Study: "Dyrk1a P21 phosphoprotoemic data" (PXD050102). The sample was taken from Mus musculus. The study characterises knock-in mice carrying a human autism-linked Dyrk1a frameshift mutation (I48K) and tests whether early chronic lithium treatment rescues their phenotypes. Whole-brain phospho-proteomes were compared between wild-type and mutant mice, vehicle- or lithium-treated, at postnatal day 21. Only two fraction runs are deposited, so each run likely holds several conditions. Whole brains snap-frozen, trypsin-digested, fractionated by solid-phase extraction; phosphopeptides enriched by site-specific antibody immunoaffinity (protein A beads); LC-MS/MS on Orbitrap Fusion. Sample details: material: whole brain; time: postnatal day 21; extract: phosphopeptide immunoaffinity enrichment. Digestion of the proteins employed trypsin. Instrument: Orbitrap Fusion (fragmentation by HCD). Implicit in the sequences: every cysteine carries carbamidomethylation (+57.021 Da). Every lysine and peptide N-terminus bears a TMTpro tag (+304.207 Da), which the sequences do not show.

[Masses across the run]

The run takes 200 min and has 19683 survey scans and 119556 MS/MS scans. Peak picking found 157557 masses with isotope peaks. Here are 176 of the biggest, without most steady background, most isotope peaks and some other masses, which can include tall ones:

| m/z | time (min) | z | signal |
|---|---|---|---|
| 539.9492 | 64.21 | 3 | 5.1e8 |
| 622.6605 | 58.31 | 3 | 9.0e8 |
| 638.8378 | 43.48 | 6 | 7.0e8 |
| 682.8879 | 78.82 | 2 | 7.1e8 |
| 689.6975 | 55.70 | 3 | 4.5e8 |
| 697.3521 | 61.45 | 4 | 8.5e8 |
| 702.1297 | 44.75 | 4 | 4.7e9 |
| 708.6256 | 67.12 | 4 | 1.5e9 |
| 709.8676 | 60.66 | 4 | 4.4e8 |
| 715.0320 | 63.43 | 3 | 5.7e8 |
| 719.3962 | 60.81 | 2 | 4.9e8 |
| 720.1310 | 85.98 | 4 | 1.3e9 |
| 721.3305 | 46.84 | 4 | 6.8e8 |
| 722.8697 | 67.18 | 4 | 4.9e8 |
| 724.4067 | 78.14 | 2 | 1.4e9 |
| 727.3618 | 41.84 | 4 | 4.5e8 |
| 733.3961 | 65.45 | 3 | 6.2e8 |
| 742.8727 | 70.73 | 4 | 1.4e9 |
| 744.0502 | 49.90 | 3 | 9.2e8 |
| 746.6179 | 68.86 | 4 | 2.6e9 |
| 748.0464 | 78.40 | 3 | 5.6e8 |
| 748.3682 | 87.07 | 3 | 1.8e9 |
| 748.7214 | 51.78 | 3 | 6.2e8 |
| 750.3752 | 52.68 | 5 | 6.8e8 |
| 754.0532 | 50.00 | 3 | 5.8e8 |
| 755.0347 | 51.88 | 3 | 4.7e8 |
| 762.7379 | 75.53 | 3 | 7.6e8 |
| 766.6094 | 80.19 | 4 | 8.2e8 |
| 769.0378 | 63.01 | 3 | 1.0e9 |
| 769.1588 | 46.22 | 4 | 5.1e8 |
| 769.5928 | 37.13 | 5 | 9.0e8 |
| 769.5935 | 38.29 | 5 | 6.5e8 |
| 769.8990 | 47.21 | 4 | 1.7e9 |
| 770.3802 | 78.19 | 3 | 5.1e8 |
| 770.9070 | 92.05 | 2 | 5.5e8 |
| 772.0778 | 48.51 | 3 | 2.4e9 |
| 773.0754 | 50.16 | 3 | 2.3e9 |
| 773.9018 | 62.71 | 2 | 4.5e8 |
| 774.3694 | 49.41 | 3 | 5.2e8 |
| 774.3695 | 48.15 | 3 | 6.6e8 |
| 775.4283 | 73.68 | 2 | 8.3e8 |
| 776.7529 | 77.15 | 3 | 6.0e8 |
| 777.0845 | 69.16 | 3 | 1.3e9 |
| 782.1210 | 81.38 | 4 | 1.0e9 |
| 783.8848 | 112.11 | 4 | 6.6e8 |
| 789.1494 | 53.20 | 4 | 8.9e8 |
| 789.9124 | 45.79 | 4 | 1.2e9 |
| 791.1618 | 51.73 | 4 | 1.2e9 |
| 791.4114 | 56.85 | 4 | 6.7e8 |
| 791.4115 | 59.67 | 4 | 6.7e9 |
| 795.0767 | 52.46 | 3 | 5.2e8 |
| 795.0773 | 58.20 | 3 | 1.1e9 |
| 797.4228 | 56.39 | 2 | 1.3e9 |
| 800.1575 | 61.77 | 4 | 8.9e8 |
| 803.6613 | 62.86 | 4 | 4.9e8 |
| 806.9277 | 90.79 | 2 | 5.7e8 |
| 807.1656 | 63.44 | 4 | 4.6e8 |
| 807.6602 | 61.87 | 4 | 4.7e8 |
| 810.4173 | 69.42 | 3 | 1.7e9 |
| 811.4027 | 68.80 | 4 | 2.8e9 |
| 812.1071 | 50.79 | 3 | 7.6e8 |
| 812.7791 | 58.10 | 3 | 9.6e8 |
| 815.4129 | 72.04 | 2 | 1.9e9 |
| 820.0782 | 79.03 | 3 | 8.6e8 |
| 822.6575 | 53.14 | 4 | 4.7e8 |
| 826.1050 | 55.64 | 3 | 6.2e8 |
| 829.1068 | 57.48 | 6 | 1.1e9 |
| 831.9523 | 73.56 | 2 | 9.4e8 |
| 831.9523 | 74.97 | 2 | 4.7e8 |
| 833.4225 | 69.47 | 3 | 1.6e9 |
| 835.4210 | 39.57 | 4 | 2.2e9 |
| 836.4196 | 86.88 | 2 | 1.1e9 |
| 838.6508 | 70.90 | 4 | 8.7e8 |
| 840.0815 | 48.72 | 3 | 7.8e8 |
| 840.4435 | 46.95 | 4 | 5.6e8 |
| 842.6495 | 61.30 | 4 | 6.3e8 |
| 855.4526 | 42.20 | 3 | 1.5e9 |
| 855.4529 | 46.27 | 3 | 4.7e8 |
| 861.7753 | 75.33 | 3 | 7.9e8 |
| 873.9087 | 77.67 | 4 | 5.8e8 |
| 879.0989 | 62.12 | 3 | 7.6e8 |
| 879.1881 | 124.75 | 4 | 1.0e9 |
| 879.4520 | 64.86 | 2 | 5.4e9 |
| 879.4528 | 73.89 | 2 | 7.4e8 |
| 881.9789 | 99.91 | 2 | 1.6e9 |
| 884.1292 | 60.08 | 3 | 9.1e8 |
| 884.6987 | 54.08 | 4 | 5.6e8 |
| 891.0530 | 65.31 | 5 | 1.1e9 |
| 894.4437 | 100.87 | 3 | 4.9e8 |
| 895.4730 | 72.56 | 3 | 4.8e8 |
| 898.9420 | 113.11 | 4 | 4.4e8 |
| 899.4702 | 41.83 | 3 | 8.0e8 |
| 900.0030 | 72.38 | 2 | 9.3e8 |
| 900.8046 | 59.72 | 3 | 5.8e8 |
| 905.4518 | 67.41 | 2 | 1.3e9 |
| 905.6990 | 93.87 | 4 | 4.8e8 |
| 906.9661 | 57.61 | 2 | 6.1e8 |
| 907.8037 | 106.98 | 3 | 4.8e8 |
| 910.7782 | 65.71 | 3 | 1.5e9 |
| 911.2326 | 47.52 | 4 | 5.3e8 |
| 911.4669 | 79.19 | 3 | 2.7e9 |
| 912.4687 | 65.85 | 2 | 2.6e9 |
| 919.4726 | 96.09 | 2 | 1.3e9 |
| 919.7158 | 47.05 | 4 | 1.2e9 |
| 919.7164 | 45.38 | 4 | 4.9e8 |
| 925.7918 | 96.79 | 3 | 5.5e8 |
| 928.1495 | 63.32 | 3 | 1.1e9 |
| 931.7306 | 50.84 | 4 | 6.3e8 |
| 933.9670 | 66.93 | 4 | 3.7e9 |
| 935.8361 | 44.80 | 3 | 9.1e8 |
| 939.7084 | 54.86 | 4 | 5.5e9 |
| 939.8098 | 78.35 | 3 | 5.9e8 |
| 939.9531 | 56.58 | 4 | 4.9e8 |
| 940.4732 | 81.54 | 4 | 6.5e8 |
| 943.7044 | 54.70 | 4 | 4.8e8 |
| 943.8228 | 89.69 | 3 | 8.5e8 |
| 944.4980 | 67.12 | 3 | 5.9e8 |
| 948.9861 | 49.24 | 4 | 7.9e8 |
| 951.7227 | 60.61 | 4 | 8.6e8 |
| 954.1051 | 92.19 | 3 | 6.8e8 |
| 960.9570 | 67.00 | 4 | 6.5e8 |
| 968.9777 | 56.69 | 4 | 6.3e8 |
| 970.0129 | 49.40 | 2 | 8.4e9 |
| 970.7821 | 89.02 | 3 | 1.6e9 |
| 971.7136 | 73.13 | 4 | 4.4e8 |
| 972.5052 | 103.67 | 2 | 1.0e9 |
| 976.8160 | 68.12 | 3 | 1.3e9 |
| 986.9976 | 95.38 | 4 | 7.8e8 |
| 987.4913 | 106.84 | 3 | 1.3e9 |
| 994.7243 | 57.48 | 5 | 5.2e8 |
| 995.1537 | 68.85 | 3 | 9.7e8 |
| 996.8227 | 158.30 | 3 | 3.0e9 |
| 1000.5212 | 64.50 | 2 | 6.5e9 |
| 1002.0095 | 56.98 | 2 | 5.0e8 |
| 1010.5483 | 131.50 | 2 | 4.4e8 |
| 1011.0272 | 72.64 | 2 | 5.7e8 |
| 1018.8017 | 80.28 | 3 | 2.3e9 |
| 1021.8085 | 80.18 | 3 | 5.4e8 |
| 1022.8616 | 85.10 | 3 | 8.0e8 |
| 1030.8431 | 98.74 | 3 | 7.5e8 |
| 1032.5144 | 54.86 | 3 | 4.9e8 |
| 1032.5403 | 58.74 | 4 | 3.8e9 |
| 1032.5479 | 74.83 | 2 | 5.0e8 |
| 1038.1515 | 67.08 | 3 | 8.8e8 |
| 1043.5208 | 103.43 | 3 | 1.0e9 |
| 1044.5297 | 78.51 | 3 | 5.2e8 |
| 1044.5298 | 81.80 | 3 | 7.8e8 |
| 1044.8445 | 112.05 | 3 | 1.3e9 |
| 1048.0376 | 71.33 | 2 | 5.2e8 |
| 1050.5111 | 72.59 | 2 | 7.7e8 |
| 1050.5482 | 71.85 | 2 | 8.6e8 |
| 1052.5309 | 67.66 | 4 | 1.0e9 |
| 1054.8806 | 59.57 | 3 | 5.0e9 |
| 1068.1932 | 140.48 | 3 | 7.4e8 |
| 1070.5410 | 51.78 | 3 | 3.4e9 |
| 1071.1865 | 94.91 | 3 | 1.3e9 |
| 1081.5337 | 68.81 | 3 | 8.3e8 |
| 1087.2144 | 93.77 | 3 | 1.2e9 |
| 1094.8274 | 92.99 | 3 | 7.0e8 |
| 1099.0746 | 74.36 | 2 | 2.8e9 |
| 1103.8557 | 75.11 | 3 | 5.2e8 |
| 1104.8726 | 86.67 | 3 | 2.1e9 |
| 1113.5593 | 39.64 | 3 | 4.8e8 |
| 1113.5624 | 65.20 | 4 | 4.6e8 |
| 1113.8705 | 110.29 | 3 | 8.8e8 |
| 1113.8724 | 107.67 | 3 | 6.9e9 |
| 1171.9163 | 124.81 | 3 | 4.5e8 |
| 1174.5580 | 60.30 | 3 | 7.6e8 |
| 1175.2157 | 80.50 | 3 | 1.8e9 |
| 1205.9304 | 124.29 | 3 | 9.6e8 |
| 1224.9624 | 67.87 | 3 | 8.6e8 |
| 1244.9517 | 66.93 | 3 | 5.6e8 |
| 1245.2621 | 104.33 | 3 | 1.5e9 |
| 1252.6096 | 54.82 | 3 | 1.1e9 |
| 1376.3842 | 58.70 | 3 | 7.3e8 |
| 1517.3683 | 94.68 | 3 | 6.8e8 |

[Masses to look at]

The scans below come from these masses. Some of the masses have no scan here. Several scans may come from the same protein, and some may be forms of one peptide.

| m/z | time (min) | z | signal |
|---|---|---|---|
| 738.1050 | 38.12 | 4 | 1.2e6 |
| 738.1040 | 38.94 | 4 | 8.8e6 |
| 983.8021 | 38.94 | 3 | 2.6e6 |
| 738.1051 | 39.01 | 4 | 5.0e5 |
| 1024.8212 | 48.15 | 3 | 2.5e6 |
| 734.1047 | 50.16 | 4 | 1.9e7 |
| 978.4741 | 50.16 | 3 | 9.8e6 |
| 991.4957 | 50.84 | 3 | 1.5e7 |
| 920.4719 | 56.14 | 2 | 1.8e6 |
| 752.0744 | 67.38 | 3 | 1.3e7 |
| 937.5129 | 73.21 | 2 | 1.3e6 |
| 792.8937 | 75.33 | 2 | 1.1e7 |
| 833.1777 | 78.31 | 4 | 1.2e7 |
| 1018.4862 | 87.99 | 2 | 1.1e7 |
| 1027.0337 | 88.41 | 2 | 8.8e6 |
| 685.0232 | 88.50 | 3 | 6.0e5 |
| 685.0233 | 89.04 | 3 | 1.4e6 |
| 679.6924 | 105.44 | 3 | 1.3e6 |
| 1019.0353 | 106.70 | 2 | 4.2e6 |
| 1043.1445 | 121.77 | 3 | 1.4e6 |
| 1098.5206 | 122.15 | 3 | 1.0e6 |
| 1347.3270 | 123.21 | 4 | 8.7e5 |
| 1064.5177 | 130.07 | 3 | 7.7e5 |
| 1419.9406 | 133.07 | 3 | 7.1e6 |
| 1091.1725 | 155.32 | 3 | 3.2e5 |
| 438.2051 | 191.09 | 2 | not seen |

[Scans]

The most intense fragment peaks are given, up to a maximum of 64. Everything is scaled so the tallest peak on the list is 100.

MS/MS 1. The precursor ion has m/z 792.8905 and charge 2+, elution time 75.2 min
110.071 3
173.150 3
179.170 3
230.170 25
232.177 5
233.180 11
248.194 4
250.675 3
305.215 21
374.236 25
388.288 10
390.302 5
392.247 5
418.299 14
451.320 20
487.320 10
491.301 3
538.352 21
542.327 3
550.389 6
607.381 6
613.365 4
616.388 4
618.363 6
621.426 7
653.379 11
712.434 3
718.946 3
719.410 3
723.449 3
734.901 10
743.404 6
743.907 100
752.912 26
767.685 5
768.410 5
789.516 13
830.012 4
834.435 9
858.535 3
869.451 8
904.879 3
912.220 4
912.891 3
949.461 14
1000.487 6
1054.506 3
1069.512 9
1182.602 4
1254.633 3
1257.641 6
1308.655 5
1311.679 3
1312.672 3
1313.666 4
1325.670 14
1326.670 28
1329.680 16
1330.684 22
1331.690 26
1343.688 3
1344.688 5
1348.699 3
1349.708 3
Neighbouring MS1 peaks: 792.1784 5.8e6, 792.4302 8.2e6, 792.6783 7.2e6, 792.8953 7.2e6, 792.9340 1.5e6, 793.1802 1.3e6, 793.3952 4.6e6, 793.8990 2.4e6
Marked peaks: {"305.22": "tag ion", "390.30": "a1", "418.30": "b1", "451.32": "y1", "487.32": "b2-H3PO4", "538.35": "y2", "618.36": "b3-H3PO4", "653.38": "y3", "719.41": "b4-H3PO4", "743.91": "precursor-H3PO4(2+)", "768.41": "y4", "834.44": "b5-H3PO4", "869.45": "y5", "949.46": "b6-H3PO4", "1000.49": "y6", "1069.51": "y7-H3PO4"}
Candidate sequences:
- LS(ph)MTDDSK | good
Protein: Dual E2 ubiquitin-conjugating enzyme/E3 ubiquitin-protein ligase BIRC6 (Birc6, O88738)

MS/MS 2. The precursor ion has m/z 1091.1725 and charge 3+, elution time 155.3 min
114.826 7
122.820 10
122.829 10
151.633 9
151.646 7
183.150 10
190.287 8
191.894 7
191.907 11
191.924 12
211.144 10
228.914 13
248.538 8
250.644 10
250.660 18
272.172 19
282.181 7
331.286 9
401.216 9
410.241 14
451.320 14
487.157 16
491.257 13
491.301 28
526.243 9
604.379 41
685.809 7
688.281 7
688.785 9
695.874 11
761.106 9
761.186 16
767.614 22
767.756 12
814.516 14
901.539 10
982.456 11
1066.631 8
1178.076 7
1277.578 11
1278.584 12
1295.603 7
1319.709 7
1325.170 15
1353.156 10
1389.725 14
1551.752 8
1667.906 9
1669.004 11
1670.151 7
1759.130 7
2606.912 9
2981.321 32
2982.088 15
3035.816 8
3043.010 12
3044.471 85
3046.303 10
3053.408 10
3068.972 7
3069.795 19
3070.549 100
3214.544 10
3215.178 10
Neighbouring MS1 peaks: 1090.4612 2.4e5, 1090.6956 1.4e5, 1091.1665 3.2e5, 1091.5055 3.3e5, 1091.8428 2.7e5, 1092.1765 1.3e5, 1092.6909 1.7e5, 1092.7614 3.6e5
Marked peaks: {"272.17": "y2", "401.22": "y3", "491.30": "b1", "604.38": "b2", "688.28": "y13-H3PO4(2+)", "688.79": "y13-H3PO4(2+) isotope", "814.52": "b4", "901.54": "b5", "982.46": "y10-H3PO4", "1389.73": "b10"}
Candidate sequences:
- WIPLSSDSQAPLAQPES(ph)PTAS(ph)AGDEPR | tentative
- WIPLSSDSQAPLAQPES(ph)PT(ph)ASAGDEPR | speculative
The site of the modification is ambiguous.
Protein: OTU domain-containing protein 7B (Otud7b, B2RUR8), if the peptide is right

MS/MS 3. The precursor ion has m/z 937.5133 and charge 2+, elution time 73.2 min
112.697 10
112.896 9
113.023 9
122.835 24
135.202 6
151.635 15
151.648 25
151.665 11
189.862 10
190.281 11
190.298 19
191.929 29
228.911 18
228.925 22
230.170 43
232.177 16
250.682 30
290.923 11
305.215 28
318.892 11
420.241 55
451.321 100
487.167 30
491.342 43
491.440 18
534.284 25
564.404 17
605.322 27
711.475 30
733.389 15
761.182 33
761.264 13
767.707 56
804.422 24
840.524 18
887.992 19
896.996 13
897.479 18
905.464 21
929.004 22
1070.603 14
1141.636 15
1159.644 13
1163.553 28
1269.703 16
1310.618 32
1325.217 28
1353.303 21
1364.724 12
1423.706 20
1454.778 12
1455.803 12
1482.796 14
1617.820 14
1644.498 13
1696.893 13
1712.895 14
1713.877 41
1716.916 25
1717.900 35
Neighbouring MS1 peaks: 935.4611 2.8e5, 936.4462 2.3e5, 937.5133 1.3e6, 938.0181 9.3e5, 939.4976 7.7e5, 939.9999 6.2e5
Marked peaks: {"305.22": "tag ion", "420.24": "b1", "451.32": "y1", "534.28": "b2", "564.40": "y2", "605.32": "b3", "711.48": "y3", "733.39": "b5", "804.42": "b6", "840.52": "y4", "905.46": "b7", "929.00": "precursor-NH3(2+)", "1070.60": "y6", "1141.64": "y7", "1163.55": "b9", "1269.70": "y9", "1310.62": "b10", "1423.71": "b11", "1454.78": "y11"}
Candidate sequences:
- DNAGAATEEFIK | firm
Protein: Fructose-bisphosphate aldolase C (Aldoc, P05063)

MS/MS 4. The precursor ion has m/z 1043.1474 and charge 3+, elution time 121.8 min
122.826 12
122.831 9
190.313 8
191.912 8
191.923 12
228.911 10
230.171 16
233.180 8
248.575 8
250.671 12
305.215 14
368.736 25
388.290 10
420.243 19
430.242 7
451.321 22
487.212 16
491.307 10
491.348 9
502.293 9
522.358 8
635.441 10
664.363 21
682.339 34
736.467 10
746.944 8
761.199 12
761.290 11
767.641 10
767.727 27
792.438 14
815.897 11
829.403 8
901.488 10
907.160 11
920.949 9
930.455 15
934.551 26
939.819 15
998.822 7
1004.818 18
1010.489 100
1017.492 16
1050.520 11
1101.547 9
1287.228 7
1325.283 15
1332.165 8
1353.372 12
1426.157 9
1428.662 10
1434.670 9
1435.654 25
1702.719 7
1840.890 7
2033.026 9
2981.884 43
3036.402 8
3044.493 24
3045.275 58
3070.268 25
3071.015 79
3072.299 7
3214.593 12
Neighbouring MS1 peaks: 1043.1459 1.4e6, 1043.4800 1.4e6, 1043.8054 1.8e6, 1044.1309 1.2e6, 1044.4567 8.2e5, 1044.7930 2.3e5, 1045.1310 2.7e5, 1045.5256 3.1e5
Marked peaks: {"305.22": "tag ion", "368.74": "y3(2+)", "420.24": "b1", "451.32": "y1", "664.36": "y8(2+)", "682.34": "b3", "736.47": "y3", "829.40": "b4", "920.95": "y13-H3PO4(2+)", "930.46": "b5", "1010.49": "precursor-H3PO4(3+)", "1017.49": "b6", "1840.89": "y13-H3PO4"}
Candidate sequences:
- DFDFTSTAAS(ph)EEDLFSEDERK | good
Protein: Cysteine protease ATG4C (Atg4c, Q811C2)

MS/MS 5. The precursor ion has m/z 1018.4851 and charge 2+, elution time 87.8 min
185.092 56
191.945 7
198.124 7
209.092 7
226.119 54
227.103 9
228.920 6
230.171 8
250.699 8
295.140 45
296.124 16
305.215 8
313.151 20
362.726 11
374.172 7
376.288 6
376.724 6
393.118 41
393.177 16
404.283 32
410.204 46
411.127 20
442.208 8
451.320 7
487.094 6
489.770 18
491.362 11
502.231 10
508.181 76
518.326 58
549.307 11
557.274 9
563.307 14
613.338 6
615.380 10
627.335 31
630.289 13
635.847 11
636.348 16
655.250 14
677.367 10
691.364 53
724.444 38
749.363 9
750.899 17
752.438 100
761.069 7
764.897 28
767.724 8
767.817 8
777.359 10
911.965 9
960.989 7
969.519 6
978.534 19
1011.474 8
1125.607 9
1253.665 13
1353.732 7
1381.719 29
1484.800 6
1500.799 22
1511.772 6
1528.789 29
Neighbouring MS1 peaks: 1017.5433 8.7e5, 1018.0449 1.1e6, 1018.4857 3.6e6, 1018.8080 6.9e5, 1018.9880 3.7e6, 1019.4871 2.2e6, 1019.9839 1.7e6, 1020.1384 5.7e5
Marked peaks: {"185.09": "y2-H3PO4", "198.12": "internal PQ-CO", "209.09": "internal PE-H2O", "226.12": "internal PQ", "227.10": "internal PE", "305.22": "tag ion", "313.15": "y3-H3PO4", "374.17": "internal PEF", "376.29": "a1", "393.12": "y3-H2O", "404.28": "b1", "410.20": "y4-H3PO4", "411.13": "y3", "502.23": "internal PEFQ", "508.18": "y4", "518.33": "b2", "557.27": "y5-H3PO4", "563.31": "b7(2+)", "615.38": "b3", "627.34": "b8(2+)", "630.29": "internal PEFQQ", "655.25": "y5", "691.36": "b9(2+)", "724.44": "a4", "752.44": "b4", "764.90": "b10(2+)", "777.36": "internal PEFQQF", "911.97": "b13-H3PO4(2+)", "978.53": "b6", "1125.61": "b7", "1253.67": "b8", "1353.73": "a9", "1381.72": "b9", "1500.80": "a10", "1511.77": "b10-NH3", "1528.79": "b10"}
Candidate sequences:
- VNPHPEFQQFPQS(ph)P | firm
Protein: Proton-coupled folate transporter (Slc46a1, Q6PEM8)

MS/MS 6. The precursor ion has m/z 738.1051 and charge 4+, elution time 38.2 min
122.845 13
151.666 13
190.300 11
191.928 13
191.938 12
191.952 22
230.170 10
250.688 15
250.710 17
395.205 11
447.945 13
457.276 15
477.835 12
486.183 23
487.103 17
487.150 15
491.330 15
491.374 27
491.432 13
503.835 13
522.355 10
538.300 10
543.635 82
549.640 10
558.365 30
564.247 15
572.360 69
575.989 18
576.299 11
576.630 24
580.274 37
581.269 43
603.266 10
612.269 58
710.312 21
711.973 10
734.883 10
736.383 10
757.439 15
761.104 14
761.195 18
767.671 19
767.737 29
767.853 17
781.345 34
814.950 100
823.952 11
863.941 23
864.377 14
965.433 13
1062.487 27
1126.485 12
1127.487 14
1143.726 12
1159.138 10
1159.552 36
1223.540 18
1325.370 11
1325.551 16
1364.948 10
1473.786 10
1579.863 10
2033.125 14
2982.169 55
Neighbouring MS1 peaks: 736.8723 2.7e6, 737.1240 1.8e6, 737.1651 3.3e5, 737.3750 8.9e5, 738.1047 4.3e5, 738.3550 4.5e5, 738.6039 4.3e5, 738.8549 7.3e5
Marked peaks: {"395.21": "y3", "486.18": "internal PESGD", "503.84": "b4-H3PO4(2+)", "564.25": "y5-NH3", "572.36": "b5-H3PO4(2+)", "576.30": "b10(3+)", "580.27": "y11-CH4SO(2+)", "581.27": "y5", "603.27": "y11-H2O(2+)", "612.27": "y11(2+)", "710.31": "y6", "757.44": "b9-H3PO4(2+)", "781.35": "y7", "814.95": "b10-H3PO4(2+)", "863.94": "b10(2+)", "965.43": "y9-CH4SO", "1062.49": "y10-CH4SO", "1126.49": "y10", "1127.49": "y10 isotope", "1143.73": "b5-H3PO4", "1223.54": "y11"}
Candidate sequences:
- KSIS(ph)HPESGDPPTM(ox)AEGEGYR | tentative
- KS(ph)ISHPESGDPPTM(ox)AEGEGYR | speculative
The site of the modification is ambiguous.
Protein: Acyl-coenzyme A thioesterase 11 (Acot11, Q8VHQ9)

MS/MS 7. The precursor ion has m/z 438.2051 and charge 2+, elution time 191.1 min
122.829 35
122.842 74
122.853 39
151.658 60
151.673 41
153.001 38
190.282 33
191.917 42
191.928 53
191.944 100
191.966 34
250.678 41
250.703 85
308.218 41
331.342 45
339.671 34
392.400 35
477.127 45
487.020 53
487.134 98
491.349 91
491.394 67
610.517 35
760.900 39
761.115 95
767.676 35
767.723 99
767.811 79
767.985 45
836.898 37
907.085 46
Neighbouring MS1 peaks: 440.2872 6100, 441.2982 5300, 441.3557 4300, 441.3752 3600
Marked peaks: no ion series assigned
Candidate sequences: none found

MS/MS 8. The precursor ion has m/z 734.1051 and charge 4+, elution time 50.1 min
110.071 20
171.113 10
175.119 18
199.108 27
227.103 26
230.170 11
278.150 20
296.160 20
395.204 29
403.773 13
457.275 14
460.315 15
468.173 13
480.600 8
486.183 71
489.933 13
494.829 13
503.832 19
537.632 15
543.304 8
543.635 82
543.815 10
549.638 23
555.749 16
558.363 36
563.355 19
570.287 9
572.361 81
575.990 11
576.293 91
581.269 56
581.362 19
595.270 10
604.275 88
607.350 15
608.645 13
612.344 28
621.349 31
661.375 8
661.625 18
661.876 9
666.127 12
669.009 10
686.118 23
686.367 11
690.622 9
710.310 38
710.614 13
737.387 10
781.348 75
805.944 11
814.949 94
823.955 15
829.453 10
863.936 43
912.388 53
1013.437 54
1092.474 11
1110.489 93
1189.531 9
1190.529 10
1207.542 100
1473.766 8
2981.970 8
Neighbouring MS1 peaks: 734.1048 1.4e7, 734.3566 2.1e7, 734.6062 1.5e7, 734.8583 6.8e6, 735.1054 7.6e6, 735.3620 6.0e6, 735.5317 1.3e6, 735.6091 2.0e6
Marked peaks: {"110.07": "H immonium", "171.11": "internal PT-CO", "175.12": "y1", "199.11": "internal PT", "227.10": "internal PE", "278.15": "internal PPT-H2O", "296.16": "internal PPT", "395.20": "y3", "403.77": "b2-H3PO4(2+)", "460.32": "b3-H3PO4(2+)", "486.18": "internal PESGD", "489.93": "b7(3+)", "503.83": "b4-H3PO4(2+)", "543.82": "b4-H2O(2+)", "555.75": "y10(2+)", "572.36": "b5-H3PO4(2+)", "576.29": "b10(3+)", "581.27": "y5", "595.27": "y11-H2O(2+)", "604.28": "y11(2+)", "608.65": "b11(3+)", "612.34": "b5-H2O(2+)", "621.35": "b5(2+)", "710.31": "y6", "781.35": "y7", "814.95": "b10-H3PO4(2+)", "863.94": "b10(2+)", "912.39": "y8", "1013.44": "y9", "1092.47": "y10-H2O", "1110.49": "y10", "1189.53": "y11-H2O", "1190.53": "y11-H2O isotope", "1207.54": "y11"}
Candidate sequences:
- KS(ph)ISHPESGDPPTMAEGEGYR | firm
Protein: Acyl-coenzyme A thioesterase 11 (Acot11, Q8VHQ9)

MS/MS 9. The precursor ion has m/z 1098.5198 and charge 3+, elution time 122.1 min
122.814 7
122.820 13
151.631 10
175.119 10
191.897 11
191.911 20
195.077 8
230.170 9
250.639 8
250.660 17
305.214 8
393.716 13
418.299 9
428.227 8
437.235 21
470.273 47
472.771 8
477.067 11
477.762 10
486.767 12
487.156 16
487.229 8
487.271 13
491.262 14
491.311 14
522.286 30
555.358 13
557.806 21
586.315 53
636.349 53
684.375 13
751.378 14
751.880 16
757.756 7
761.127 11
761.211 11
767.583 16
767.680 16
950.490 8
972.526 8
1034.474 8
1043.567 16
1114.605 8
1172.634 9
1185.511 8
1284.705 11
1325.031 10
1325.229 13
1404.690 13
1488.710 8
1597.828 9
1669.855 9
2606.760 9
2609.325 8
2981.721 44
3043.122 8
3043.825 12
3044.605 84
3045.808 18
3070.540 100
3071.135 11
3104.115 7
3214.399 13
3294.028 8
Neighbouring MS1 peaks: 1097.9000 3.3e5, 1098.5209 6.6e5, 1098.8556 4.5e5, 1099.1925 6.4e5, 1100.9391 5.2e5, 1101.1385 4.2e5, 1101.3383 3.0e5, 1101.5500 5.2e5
Marked peaks: {"175.12": "y1", "305.21": "tag ion", "393.72": "b4(2+)", "418.30": "b1", "428.23": "b5-H2O(2+)", "437.24": "b5(2+)", "470.27": "y4", "477.76": "b6-H2O(2+)", "486.77": "b6(2+)", "487.27": "b6(2+) isotope", "522.29": "b7(2+)", "555.36": "b2", "557.81": "b8(2+)", "586.32": "b9(2+)", "636.35": "y6-H3PO4", "684.38": "b11-H3PO4(2+)", "751.38": "y13-H3PO4(2+)", "751.88": "y13-H3PO4(2+) isotope", "950.49": "y8-H3PO4", "972.53": "b6", "1043.57": "b7", "1114.61": "b8", "1284.71": "b10", "1404.69": "y12-H3PO4"}
Candidate sequences:
- LHACSVAAGIT(ph)AASPPLEDQWPS(ph)PPTR | fair
- LHACSVAAGITAAS(ph)PPLEDQWPS(ph)PPTR | speculative
The site of the modification is ambiguous.
Protein: SHC-transforming protein 2 (Shc2, Q8BMC3)

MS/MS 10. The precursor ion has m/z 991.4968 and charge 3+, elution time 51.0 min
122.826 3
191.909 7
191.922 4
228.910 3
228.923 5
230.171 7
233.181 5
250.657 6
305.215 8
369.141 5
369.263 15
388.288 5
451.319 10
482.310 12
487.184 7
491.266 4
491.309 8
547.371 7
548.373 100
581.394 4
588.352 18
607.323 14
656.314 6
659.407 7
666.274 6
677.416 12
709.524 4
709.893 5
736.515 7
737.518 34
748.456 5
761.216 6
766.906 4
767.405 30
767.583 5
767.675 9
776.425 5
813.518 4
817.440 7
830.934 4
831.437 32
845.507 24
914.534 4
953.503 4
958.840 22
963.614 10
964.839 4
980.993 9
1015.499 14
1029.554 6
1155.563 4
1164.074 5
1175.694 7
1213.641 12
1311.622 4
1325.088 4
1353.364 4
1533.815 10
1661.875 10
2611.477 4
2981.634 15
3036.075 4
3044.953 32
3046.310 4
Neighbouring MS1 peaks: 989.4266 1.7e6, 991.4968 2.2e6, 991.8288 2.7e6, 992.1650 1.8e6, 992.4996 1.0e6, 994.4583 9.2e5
Marked peaks: {"305.22": "tag ion", "369.26": "b1(2+)", "451.32": "y1", "482.31": "b3(2+)", "548.37": "y2", "588.35": "b5(2+)", "607.32": "y9-H3PO4(2+)", "656.31": "y9(2+)", "659.41": "y3-H2O", "677.42": "y3", "709.52": "a1", "709.89": "b8(2+)", "737.52": "b1", "748.46": "y4", "767.41": "b9(2+)", "831.44": "b10(2+)", "845.51": "y5", "914.53": "y6-H3PO4", "958.84": "precursor-H3PO4(3+)", "963.61": "b3", "980.99": "b13(2+)", "1015.50": "b14-H3PO4(2+)", "1029.55": "y7-H3PO4", "1164.07": "b17-H3PO4(2+)", "1175.69": "b5", "1213.64": "y9-H3PO4", "1311.62": "y9", "1533.82": "b9", "1661.88": "b10"}
Candidate sequences:
- KPEPDGGEDQPSDS(ph)PAEPK | firm
Protein: OTU domain-containing protein 7B (Otud7b, B2RUR8)

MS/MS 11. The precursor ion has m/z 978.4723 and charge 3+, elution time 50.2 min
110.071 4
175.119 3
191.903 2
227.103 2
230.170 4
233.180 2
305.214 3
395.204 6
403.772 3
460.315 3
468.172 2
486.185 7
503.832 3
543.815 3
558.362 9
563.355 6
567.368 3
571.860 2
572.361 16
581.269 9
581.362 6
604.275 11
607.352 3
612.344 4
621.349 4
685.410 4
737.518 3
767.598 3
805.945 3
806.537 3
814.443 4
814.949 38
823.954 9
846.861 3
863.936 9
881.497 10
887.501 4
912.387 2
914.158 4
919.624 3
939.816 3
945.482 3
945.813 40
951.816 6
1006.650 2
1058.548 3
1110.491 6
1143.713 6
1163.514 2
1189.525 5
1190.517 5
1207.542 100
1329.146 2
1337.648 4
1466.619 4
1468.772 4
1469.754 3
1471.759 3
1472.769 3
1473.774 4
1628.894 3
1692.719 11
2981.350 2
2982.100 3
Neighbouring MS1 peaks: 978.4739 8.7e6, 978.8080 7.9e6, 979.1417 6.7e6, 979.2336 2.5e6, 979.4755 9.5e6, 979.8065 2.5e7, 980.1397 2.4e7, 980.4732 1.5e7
The same neutral mass as scan 8, in a different charge state and at about the same time. The peaks in common include scan 8's b10(2+), y1, y3, y5, y8, y10, y11 and y11(2+).
Marked peaks: {"110.07": "H immonium", "175.12": "y1", "227.10": "internal PE", "305.21": "tag ion", "395.20": "y3", "403.77": "b2-H3PO4(2+)", "460.32": "b3-H3PO4(2+)", "486.19": "internal PESGD", "503.83": "b4-H3PO4(2+)", "543.82": "b4-H2O(2+)", "572.36": "b5-H3PO4(2+)", "581.27": "y5", "604.28": "y11(2+)", "612.34": "b5-H2O(2+)", "621.35": "b5(2+)", "685.41": "b7-H3PO4(2+)", "737.52": "b1", "806.54": "b2-H3PO4", "814.95": "b10-H3PO4(2+)", "846.86": "y16(2+)", "863.94": "b10(2+)", "912.39": "y8", "919.62": "b3-H3PO4", "945.81": "precursor-H3PO4(3+)", "1006.65": "b4-H3PO4", "1110.49": "y10", "1143.71": "b5-H3PO4", "1189.53": "y11-H2O", "1190.52": "y11-NH3", "1207.54": "y11", "1466.62": "y14", "1628.89": "b10-H3PO4", "1692.72": "y16"}
Candidate sequences:
- KS(ph)ISHPESGDPPTMAEGEGYR | firm
Protein: Acyl-coenzyme A thioesterase 11 (Acot11, Q8VHQ9)

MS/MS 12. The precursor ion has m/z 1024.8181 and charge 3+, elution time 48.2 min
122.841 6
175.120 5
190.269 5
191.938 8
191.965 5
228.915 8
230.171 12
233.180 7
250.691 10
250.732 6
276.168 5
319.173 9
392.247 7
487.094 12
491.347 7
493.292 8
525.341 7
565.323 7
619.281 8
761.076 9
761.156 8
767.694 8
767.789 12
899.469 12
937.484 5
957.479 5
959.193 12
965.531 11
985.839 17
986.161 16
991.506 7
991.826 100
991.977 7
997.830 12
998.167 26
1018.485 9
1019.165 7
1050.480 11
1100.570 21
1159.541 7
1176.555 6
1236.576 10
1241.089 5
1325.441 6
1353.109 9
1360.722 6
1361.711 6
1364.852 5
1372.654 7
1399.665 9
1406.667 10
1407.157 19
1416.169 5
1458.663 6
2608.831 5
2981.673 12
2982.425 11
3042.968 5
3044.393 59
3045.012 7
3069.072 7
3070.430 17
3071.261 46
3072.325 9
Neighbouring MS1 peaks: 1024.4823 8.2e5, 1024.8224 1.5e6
Marked peaks: {"175.12": "y1", "319.17": "y3", "392.25": "b1", "493.29": "b2", "619.28": "y6", "899.47": "y15(2+)", "991.83": "precursor-H3PO4(3+)", "991.98": "y17-NH3(2+)", "1018.49": "precursor-H2O(3+)", "1050.48": "y11", "1236.58": "y13", "1241.09": "y22-H3PO4(2+)"}
Candidate sequences:
- STPES(ph)GESDKESVGSSSLGNEGSR with an M+1 precursor | fair
- STPESGES(ph)DKESVGSSSLGNEGSR with an M+1 precursor | speculative
- ST(ph)PESGESDKESVGSSSLGNEGSR with an M+1 precursor | speculative
The site of the modification is ambiguous.
Protein: OTU domain-containing protein 7B (Otud7b, B2RUR8)

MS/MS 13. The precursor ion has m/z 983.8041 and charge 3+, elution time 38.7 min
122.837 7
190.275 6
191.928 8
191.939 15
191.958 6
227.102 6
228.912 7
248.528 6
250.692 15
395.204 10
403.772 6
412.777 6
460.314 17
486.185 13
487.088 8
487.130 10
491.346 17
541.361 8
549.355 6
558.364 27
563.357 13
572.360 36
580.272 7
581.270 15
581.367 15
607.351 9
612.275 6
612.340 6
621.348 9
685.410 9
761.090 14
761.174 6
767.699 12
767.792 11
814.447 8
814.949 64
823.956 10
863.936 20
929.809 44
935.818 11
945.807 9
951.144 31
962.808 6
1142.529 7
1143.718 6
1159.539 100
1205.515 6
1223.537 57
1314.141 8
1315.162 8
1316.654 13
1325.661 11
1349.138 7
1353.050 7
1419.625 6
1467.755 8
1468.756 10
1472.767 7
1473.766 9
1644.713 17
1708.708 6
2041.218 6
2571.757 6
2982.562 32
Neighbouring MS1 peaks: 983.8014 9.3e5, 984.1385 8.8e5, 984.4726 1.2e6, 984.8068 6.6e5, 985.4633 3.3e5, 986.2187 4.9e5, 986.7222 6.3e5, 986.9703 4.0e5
Against scan 11, this peptide measures about 16.00 Da heavier. Recurring here: that scan's b5(2+), b10(2+), y3 and y5. Moved by the same mass, divided by the ion's charge: that scan's y11 to 1223.54, y11(2+) to 612.28, y16 to 1708.71.
Marked peaks: {"395.20": "y3", "403.77": "b2-H3PO4(2+)", "460.31": "b3-H3PO4(2+)", "486.19": "internal PESGD", "572.36": "b5-H3PO4(2+)", "580.27": "y11-CH4SO(2+)", "581.27": "y5", "612.28": "y11(2+)", "612.34": "b5-H2O(2+)", "621.35": "b5(2+)", "685.41": "b7-H3PO4(2+)", "814.95": "b10-H3PO4(2+)", "863.94": "b10(2+)", "951.14": "precursor-H3PO4(3+)", "1143.72": "b5-H3PO4", "1159.54": "y11-CH4SO", "1205.52": "y11-H2O", "1223.54": "y11", "1644.71": "y16-CH4SO", "1708.71": "y16"}
Candidate sequences:
- KS(ph)ISHPESGDPPTM(ox)AEGEGYR | fair
- KSIS(ph)HPESGDPPTM(ox)AEGEGYR | speculative
The site of the modification is ambiguous.
Protein: Acyl-coenzyme A thioesterase 11 (Acot11, Q8VHQ9)

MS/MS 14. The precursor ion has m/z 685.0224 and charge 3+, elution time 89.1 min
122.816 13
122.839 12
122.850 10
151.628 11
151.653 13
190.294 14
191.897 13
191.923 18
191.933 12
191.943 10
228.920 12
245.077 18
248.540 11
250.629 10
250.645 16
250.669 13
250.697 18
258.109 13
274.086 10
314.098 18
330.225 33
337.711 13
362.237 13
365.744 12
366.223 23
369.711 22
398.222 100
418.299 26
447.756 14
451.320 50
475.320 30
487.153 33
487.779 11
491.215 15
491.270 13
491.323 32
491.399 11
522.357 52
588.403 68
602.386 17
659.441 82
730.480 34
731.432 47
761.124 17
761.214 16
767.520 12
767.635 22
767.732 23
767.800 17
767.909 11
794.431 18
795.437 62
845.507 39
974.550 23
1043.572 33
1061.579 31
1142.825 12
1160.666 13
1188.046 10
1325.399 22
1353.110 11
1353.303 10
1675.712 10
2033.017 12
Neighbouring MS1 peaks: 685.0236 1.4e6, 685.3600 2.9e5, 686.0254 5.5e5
Marked peaks: {"245.08": "internal DE", "258.11": "internal AAD", "362.24": "b1", "369.71": "y4-H3PO4(2+)", "398.22": "y5-H3PO4(2+)", "447.76": "y6-H3PO4(2+)", "451.32": "y1", "475.32": "b2", "491.27": "y7-H3PO4(2+)", "522.36": "y2", "588.40": "b3", "659.44": "b4", "730.48": "b5", "795.44": "y5-H3PO4", "845.51": "b6", "974.55": "b7", "1043.57": "b8-H2O", "1061.58": "b8"}
Candidate sequences:
- GILAADESVGS(ph)M(ox)AK | firm
Protein: Fructose-bisphosphate aldolase C (Aldoc, P05063)

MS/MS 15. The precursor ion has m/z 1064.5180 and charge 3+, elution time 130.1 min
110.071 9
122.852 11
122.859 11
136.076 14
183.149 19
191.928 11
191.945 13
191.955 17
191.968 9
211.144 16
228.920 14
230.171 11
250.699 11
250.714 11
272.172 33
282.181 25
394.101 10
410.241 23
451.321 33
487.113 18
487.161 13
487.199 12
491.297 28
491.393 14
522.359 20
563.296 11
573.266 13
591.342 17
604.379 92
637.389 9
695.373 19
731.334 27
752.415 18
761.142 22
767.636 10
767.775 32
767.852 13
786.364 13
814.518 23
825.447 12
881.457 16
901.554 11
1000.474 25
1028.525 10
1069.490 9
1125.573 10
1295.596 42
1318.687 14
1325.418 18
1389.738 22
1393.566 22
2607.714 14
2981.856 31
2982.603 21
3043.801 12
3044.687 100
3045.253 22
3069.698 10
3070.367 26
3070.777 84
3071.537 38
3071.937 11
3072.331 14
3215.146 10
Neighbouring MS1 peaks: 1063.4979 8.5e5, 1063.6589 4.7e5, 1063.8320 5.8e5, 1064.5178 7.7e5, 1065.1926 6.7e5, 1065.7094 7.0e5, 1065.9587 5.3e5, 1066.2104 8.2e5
Marked peaks: {"272.17": "y2", "282.18": "internal APL", "394.10": "internal PES(ph)", "410.24": "internal QAPL", "491.30": "b1", "573.27": "y5", "604.38": "b2", "731.33": "y7", "814.52": "b4", "901.55": "b5", "1000.47": "y10", "1069.49": "y11-H3PO4", "1295.60": "y13-H3PO4", "1389.74": "b10", "1393.57": "y13"}
Candidate sequences:
- WIPLSSDSQAPLAQPES(ph)PTASAGDEPR | good
Protein: OTU domain-containing protein 7B (Otud7b, B2RUR8)

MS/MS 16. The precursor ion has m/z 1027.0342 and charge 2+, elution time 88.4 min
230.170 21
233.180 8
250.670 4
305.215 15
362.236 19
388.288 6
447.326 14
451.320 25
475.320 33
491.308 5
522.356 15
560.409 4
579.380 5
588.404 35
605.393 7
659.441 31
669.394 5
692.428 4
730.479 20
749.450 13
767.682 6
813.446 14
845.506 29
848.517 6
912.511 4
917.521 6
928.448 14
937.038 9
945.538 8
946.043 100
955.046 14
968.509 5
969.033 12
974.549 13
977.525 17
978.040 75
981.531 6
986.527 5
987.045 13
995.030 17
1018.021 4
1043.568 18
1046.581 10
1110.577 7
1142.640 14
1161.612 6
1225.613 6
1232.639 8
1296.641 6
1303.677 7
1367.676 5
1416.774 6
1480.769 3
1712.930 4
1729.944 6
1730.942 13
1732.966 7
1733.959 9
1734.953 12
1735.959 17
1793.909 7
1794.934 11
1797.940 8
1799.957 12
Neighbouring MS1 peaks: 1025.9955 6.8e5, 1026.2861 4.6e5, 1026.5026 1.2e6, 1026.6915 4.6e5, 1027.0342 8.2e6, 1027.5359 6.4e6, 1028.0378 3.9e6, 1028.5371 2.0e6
The same neutral mass as scan 14, at another charge. A modification may sit on another residue here, which would move the fragments between the two sites. Shared peaks include that scan's b2, b3, b4, b5, b6, b7, y1 and y2.
Marked peaks: {"305.22": "tag ion", "362.24": "b1", "447.33": "a2", "451.32": "y1", "475.32": "b2", "522.36": "y2", "560.41": "a3", "588.40": "b3", "605.39": "y3-CH4SO", "659.44": "b4", "669.39": "y3", "692.43": "y4-CH4SO", "730.48": "b5", "749.45": "y5-CH4SO", "813.45": "y5", "845.51": "b6", "848.52": "y6-CH4SO", "912.51": "y6", "974.55": "b7", "978.04": "precursor-H3PO4(2+)", "981.53": "y7-H3PO4", "995.03": "precursor-CH4SO(2+)", "1018.02": "precursor-H2O(2+)", "1043.57": "b8-H3PO4", "1110.58": "y8-H3PO4", "1142.64": "b9-H3PO4", "1225.61": "y9-H3PO4", "1296.64": "y10-H3PO4", "1367.68": "y11-H3PO4", "1480.77": "y12-H3PO4"}
Candidate sequences:
- GILAADES(ph)VGSM(ox)AK | firm
Protein: Fructose-bisphosphate aldolase C (Aldoc, P05063)

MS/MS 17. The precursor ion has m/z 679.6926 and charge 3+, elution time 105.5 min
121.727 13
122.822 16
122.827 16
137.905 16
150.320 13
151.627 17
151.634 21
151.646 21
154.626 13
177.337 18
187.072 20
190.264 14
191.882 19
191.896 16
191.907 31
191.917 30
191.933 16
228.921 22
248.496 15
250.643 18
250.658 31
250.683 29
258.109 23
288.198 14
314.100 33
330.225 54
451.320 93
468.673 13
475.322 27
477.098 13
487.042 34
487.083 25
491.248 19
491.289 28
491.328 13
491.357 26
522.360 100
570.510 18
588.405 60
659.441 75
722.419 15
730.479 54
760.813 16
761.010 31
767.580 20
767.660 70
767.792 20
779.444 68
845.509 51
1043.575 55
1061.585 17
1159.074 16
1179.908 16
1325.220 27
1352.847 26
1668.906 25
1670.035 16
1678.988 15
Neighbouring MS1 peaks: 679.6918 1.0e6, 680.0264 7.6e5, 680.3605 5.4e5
Relative to scan 14, the neutral mass is about 15.99 Da lighter. The peaks in common include that scan's b2, b3, b4, b5, b6, b8, y1 and y2.
Marked peaks: {"258.11": "internal AAD", "451.32": "y1", "475.32": "b2", "522.36": "y2", "588.41": "b3", "659.44": "b4", "722.42": "y4-H3PO4", "730.48": "b5", "779.44": "y5-H3PO4", "845.51": "b6", "1043.58": "b8-H2O", "1061.59": "b8"}
Candidate sequences:
- GILAADESVGS(ph)MAK | firm
Protein: Fructose-bisphosphate aldolase C (Aldoc, P05063)

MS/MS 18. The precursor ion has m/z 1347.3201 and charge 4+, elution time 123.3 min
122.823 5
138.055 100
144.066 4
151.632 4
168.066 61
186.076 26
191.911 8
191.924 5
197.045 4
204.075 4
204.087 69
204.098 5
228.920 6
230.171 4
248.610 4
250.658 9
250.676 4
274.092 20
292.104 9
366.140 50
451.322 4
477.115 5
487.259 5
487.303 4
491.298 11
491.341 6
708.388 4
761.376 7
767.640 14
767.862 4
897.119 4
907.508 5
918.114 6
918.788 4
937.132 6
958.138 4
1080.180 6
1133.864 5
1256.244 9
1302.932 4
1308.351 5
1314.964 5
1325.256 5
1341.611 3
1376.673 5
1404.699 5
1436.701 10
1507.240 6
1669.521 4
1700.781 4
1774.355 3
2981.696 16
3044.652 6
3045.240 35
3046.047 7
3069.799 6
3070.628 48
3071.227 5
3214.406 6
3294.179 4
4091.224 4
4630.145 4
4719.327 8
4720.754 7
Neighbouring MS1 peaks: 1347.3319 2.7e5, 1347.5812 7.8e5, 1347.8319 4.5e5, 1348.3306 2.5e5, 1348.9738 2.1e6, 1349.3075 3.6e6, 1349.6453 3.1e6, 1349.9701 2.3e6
Marked peaks: no ion series assigned
Candidate sequences: not identified

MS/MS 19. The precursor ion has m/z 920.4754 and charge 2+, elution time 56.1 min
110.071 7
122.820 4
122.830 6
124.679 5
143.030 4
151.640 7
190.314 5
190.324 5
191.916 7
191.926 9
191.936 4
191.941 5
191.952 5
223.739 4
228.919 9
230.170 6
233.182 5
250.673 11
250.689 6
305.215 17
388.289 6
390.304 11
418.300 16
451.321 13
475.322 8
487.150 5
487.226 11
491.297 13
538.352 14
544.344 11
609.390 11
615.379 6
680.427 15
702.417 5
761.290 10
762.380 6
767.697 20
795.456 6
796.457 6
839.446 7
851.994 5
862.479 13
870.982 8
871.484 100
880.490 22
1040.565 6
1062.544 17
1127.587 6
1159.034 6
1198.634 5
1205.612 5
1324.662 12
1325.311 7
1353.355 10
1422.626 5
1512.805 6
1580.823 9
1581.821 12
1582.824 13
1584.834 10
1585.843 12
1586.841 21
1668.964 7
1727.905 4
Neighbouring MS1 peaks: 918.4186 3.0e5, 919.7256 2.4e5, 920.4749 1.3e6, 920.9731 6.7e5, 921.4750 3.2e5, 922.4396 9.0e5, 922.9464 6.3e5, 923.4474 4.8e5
Marked peaks: {"305.22": "tag ion", "390.30": "a1", "418.30": "b1", "451.32": "y1", "475.32": "b2", "538.35": "y2", "544.34": "b3-H3PO4", "609.39": "y3", "615.38": "b4-H3PO4", "680.43": "y4", "702.42": "b5-H3PO4", "795.46": "y5", "871.48": "precursor-H3PO4(2+)", "1040.57": "y8", "1062.54": "b9-H3PO4", "1127.59": "y9", "1198.63": "y10", "1324.66": "y12-H3PO4"}
Candidate sequences:
- IGS(ph)ASSSADAASK | firm
Protein: Dual E2 ubiquitin-conjugating enzyme/E3 ubiquitin-protein ligase BIRC6 (Birc6, O88738)

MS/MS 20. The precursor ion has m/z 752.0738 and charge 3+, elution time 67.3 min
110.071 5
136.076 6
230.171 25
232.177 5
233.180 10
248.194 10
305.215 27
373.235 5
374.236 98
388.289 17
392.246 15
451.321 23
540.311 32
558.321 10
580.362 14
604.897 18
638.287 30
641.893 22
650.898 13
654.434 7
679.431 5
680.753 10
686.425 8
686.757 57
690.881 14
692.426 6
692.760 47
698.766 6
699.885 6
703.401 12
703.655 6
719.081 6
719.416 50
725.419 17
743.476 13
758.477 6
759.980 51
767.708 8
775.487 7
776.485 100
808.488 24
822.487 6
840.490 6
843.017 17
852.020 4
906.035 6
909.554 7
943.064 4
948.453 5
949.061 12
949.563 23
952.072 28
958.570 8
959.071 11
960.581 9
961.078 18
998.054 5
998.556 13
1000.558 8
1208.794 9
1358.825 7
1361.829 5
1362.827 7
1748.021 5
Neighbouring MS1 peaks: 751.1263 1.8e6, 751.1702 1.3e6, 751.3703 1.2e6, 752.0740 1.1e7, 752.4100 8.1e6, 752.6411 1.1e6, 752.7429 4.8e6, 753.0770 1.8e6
Marked peaks: {"305.22": "tag ion", "451.32": "y1", "580.36": "y2", "604.90": "y5(2+)", "638.29": "b3-H3PO4", "654.43": "y6(2+)", "679.43": "y3", "690.88": "b7-H3PO4(2+)", "719.42": "precursor-H3PO4(3+)", "743.48": "internal PNVK", "758.48": "y4-H2O", "759.98": "y8(2+)", "776.49": "y4", "843.02": "y10-H3PO4(2+)", "948.45": "b6-H3PO4", "1208.79": "y5"}
Candidate sequences:
- S(ph)PS(ph)PNVKPVEK | firm
Protein: BCLAF1 and THRAP3 family member 3 (Bclaf3, A2AG58)

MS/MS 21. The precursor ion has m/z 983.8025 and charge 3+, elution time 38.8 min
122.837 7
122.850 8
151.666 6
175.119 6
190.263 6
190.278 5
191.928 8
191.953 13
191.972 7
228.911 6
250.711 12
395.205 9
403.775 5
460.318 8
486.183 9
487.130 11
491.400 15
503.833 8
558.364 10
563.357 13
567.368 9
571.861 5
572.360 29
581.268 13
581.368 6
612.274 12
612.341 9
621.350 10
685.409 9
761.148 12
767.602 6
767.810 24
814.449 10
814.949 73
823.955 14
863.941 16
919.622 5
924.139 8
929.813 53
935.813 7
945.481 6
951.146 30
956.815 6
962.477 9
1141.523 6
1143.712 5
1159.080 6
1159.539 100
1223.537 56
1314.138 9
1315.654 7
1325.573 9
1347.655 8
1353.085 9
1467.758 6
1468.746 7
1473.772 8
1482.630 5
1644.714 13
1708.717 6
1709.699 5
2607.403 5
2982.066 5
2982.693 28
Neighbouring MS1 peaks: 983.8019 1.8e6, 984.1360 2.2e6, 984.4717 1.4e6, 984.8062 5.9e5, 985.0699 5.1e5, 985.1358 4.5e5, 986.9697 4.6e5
Relative to scan 11, the neutral mass is about 15.99 Da heavier. Shared peaks include that scan's b5(2+), b10(2+), y1, y3 and y5. Moved by the same mass, divided by the ion's charge: scan 11's y11 to 1223.54, y11(2+) to 612.27, y14 to 1482.63, y16 to 1708.72.
Marked peaks: {"175.12": "y1", "395.21": "y3", "403.78": "b2-H3PO4(2+)", "460.32": "b3-H3PO4(2+)", "486.18": "internal PESGD", "503.83": "b4-H3PO4(2+)", "572.36": "b5-H3PO4(2+)", "581.27": "y5", "612.27": "y11(2+)", "612.34": "b5-H2O(2+)", "621.35": "b5(2+)", "685.41": "b7-H3PO4(2+)", "814.95": "b10-H3PO4(2+)", "863.94": "b10(2+)", "919.62": "b3-H3PO4", "951.15": "precursor-H3PO4(3+)", "962.48": "precursor-CH4SO(3+)", "1143.71": "b5-H3PO4", "1159.54": "y11-CH4SO", "1223.54": "y11", "1482.63": "y14", "1644.71": "y16-CH4SO", "1708.72": "y16"}
Candidate sequences:
- KS(ph)ISHPESGDPPTM(ox)AEGEGYR | good
Protein: Acyl-coenzyme A thioesterase 11 (Acot11, Q8VHQ9)

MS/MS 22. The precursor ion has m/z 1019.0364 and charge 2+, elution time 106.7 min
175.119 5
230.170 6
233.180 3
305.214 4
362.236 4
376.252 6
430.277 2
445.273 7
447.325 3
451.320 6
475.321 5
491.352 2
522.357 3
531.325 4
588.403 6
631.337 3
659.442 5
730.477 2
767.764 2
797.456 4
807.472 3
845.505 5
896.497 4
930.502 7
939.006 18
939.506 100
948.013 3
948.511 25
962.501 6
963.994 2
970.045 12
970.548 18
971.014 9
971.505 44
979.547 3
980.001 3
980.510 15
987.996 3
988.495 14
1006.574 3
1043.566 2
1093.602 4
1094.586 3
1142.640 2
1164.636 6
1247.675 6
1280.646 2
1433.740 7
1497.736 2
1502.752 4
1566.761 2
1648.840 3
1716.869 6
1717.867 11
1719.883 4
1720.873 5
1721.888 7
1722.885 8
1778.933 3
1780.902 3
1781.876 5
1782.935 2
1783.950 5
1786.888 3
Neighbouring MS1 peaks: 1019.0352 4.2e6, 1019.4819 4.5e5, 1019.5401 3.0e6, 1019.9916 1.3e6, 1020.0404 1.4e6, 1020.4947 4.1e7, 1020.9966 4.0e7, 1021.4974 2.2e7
The same neutral mass as scan 17, at another charge. A modification may sit on another residue here, which would move the fragments between the two sites. The peaks in common include that scan's b2, b3, b4, b5, b6, y1 and y2.
Marked peaks: {"305.21": "tag ion", "362.24": "b1", "447.33": "a2", "451.32": "y1", "475.32": "b2", "522.36": "y2", "588.40": "b3", "659.44": "b4", "730.48": "b5", "797.46": "y5", "845.51": "b6", "970.05": "precursor-H3PO4(2+)", "970.55": "precursor-H3PO4(2+) isotope", "1043.57": "b8-H3PO4", "1094.59": "y8-H3PO4", "1142.64": "b9-H3PO4", "1280.65": "y10-H3PO4"}
Candidate sequences:
- GILAADES(ph)VGSMAK | good
Protein: Fructose-bisphosphate aldolase C (Aldoc, P05063)

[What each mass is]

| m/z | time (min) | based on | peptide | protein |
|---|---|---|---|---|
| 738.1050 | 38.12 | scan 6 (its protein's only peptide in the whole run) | KSIS(ph)HPESGDPPTM(ox)AEGEGYR (site uncertain) | Acot11 (rests on one peptide) |
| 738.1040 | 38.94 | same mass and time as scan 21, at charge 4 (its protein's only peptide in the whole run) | KS(ph)ISHPESGDPPTM(ox)AEGEGYR | Acot11 (rests on one peptide) |
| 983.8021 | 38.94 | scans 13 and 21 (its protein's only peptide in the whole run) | KS(ph)ISHPESGDPPTM(ox)AEGEGYR | Acot11 (rests on one peptide) |
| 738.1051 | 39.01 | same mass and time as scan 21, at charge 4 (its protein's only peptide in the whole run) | KS(ph)ISHPESGDPPTM(ox)AEGEGYR | Acot11 (rests on one peptide) |
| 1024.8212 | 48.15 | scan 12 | STPES(ph)GESDKESVGSSSLGNEGSR with an M+1 precursor (site uncertain) | Otud7b |
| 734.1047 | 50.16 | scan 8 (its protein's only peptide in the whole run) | KS(ph)ISHPESGDPPTMAEGEGYR | Acot11 (rests on one peptide) |
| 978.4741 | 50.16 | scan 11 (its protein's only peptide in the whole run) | KS(ph)ISHPESGDPPTMAEGEGYR | Acot11 (rests on one peptide) |
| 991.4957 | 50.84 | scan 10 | KPEPDGGEDQPSDS(ph)PAEPK | Otud7b |
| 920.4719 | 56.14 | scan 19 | IGS(ph)ASSSADAASK | Birc6 |
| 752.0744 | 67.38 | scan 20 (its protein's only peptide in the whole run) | S(ph)PS(ph)PNVKPVEK | Bclaf3 (rests on one peptide) |
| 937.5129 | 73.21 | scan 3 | DNAGAATEEFIK | Aldoc |
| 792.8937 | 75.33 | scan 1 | LS(ph)MTDDSK | Birc6 |
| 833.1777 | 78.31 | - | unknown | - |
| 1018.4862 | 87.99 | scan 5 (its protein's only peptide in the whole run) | VNPHPEFQQFPQS(ph)P | Slc46a1 (rests on one peptide) |
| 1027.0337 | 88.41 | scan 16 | GILAADES(ph)VGSM(ox)AK | Aldoc |
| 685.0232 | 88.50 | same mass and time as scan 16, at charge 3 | GILAADES(ph)VGSM(ox)AK | Aldoc |
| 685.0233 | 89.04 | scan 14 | GILAADESVGS(ph)M(ox)AK | Aldoc |
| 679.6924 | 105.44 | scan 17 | GILAADESVGS(ph)MAK | Aldoc |
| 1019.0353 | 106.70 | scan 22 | GILAADES(ph)VGSMAK | Aldoc |
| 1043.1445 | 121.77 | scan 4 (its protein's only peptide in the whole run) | DFDFTSTAAS(ph)EEDLFSEDERK | Atg4c (rests on one peptide) |
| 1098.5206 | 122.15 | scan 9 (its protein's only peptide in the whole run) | LHACSVAAGIT(ph)AASPPLEDQWPS(ph)PPTR (site uncertain) | Shc2 (rests on one peptide) |
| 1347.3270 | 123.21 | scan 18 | unknown | - |
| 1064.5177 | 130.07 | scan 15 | WIPLSSDSQAPLAQPES(ph)PTASAGDEPR | Otud7b |
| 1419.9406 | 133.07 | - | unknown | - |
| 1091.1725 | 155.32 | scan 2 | WIPLSSDSQAPLAQPES(ph)PTAS(ph)AGDEPR (only a guess) | Otud7b, if the peptide is right |
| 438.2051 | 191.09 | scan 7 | unknown | - |

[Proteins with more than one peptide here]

- Scans 1 and 19: 2 peptides of Dual E2 ubiquitin-conjugating enzyme/E3 ubiquitin-protein ligase BIRC6 (Birc6, O88738). These scans cover residues 3600-3607 and 3970-3982 of its 4882 residues.
- Scans 3, 14, 16, 17 and 22: 2 peptides of Fructose-bisphosphate aldolase C (Aldoc, P05063). These scans cover residues 29-42 and 319-330 of its 363 residues.
- Scans 10, 12 and 15: 3 peptides of OTU domain-containing protein 7B (Otud7b, B2RUR8). These scans cover residues 433-483 and 667-685 of its 840 residues. Scan 2 may belong here too.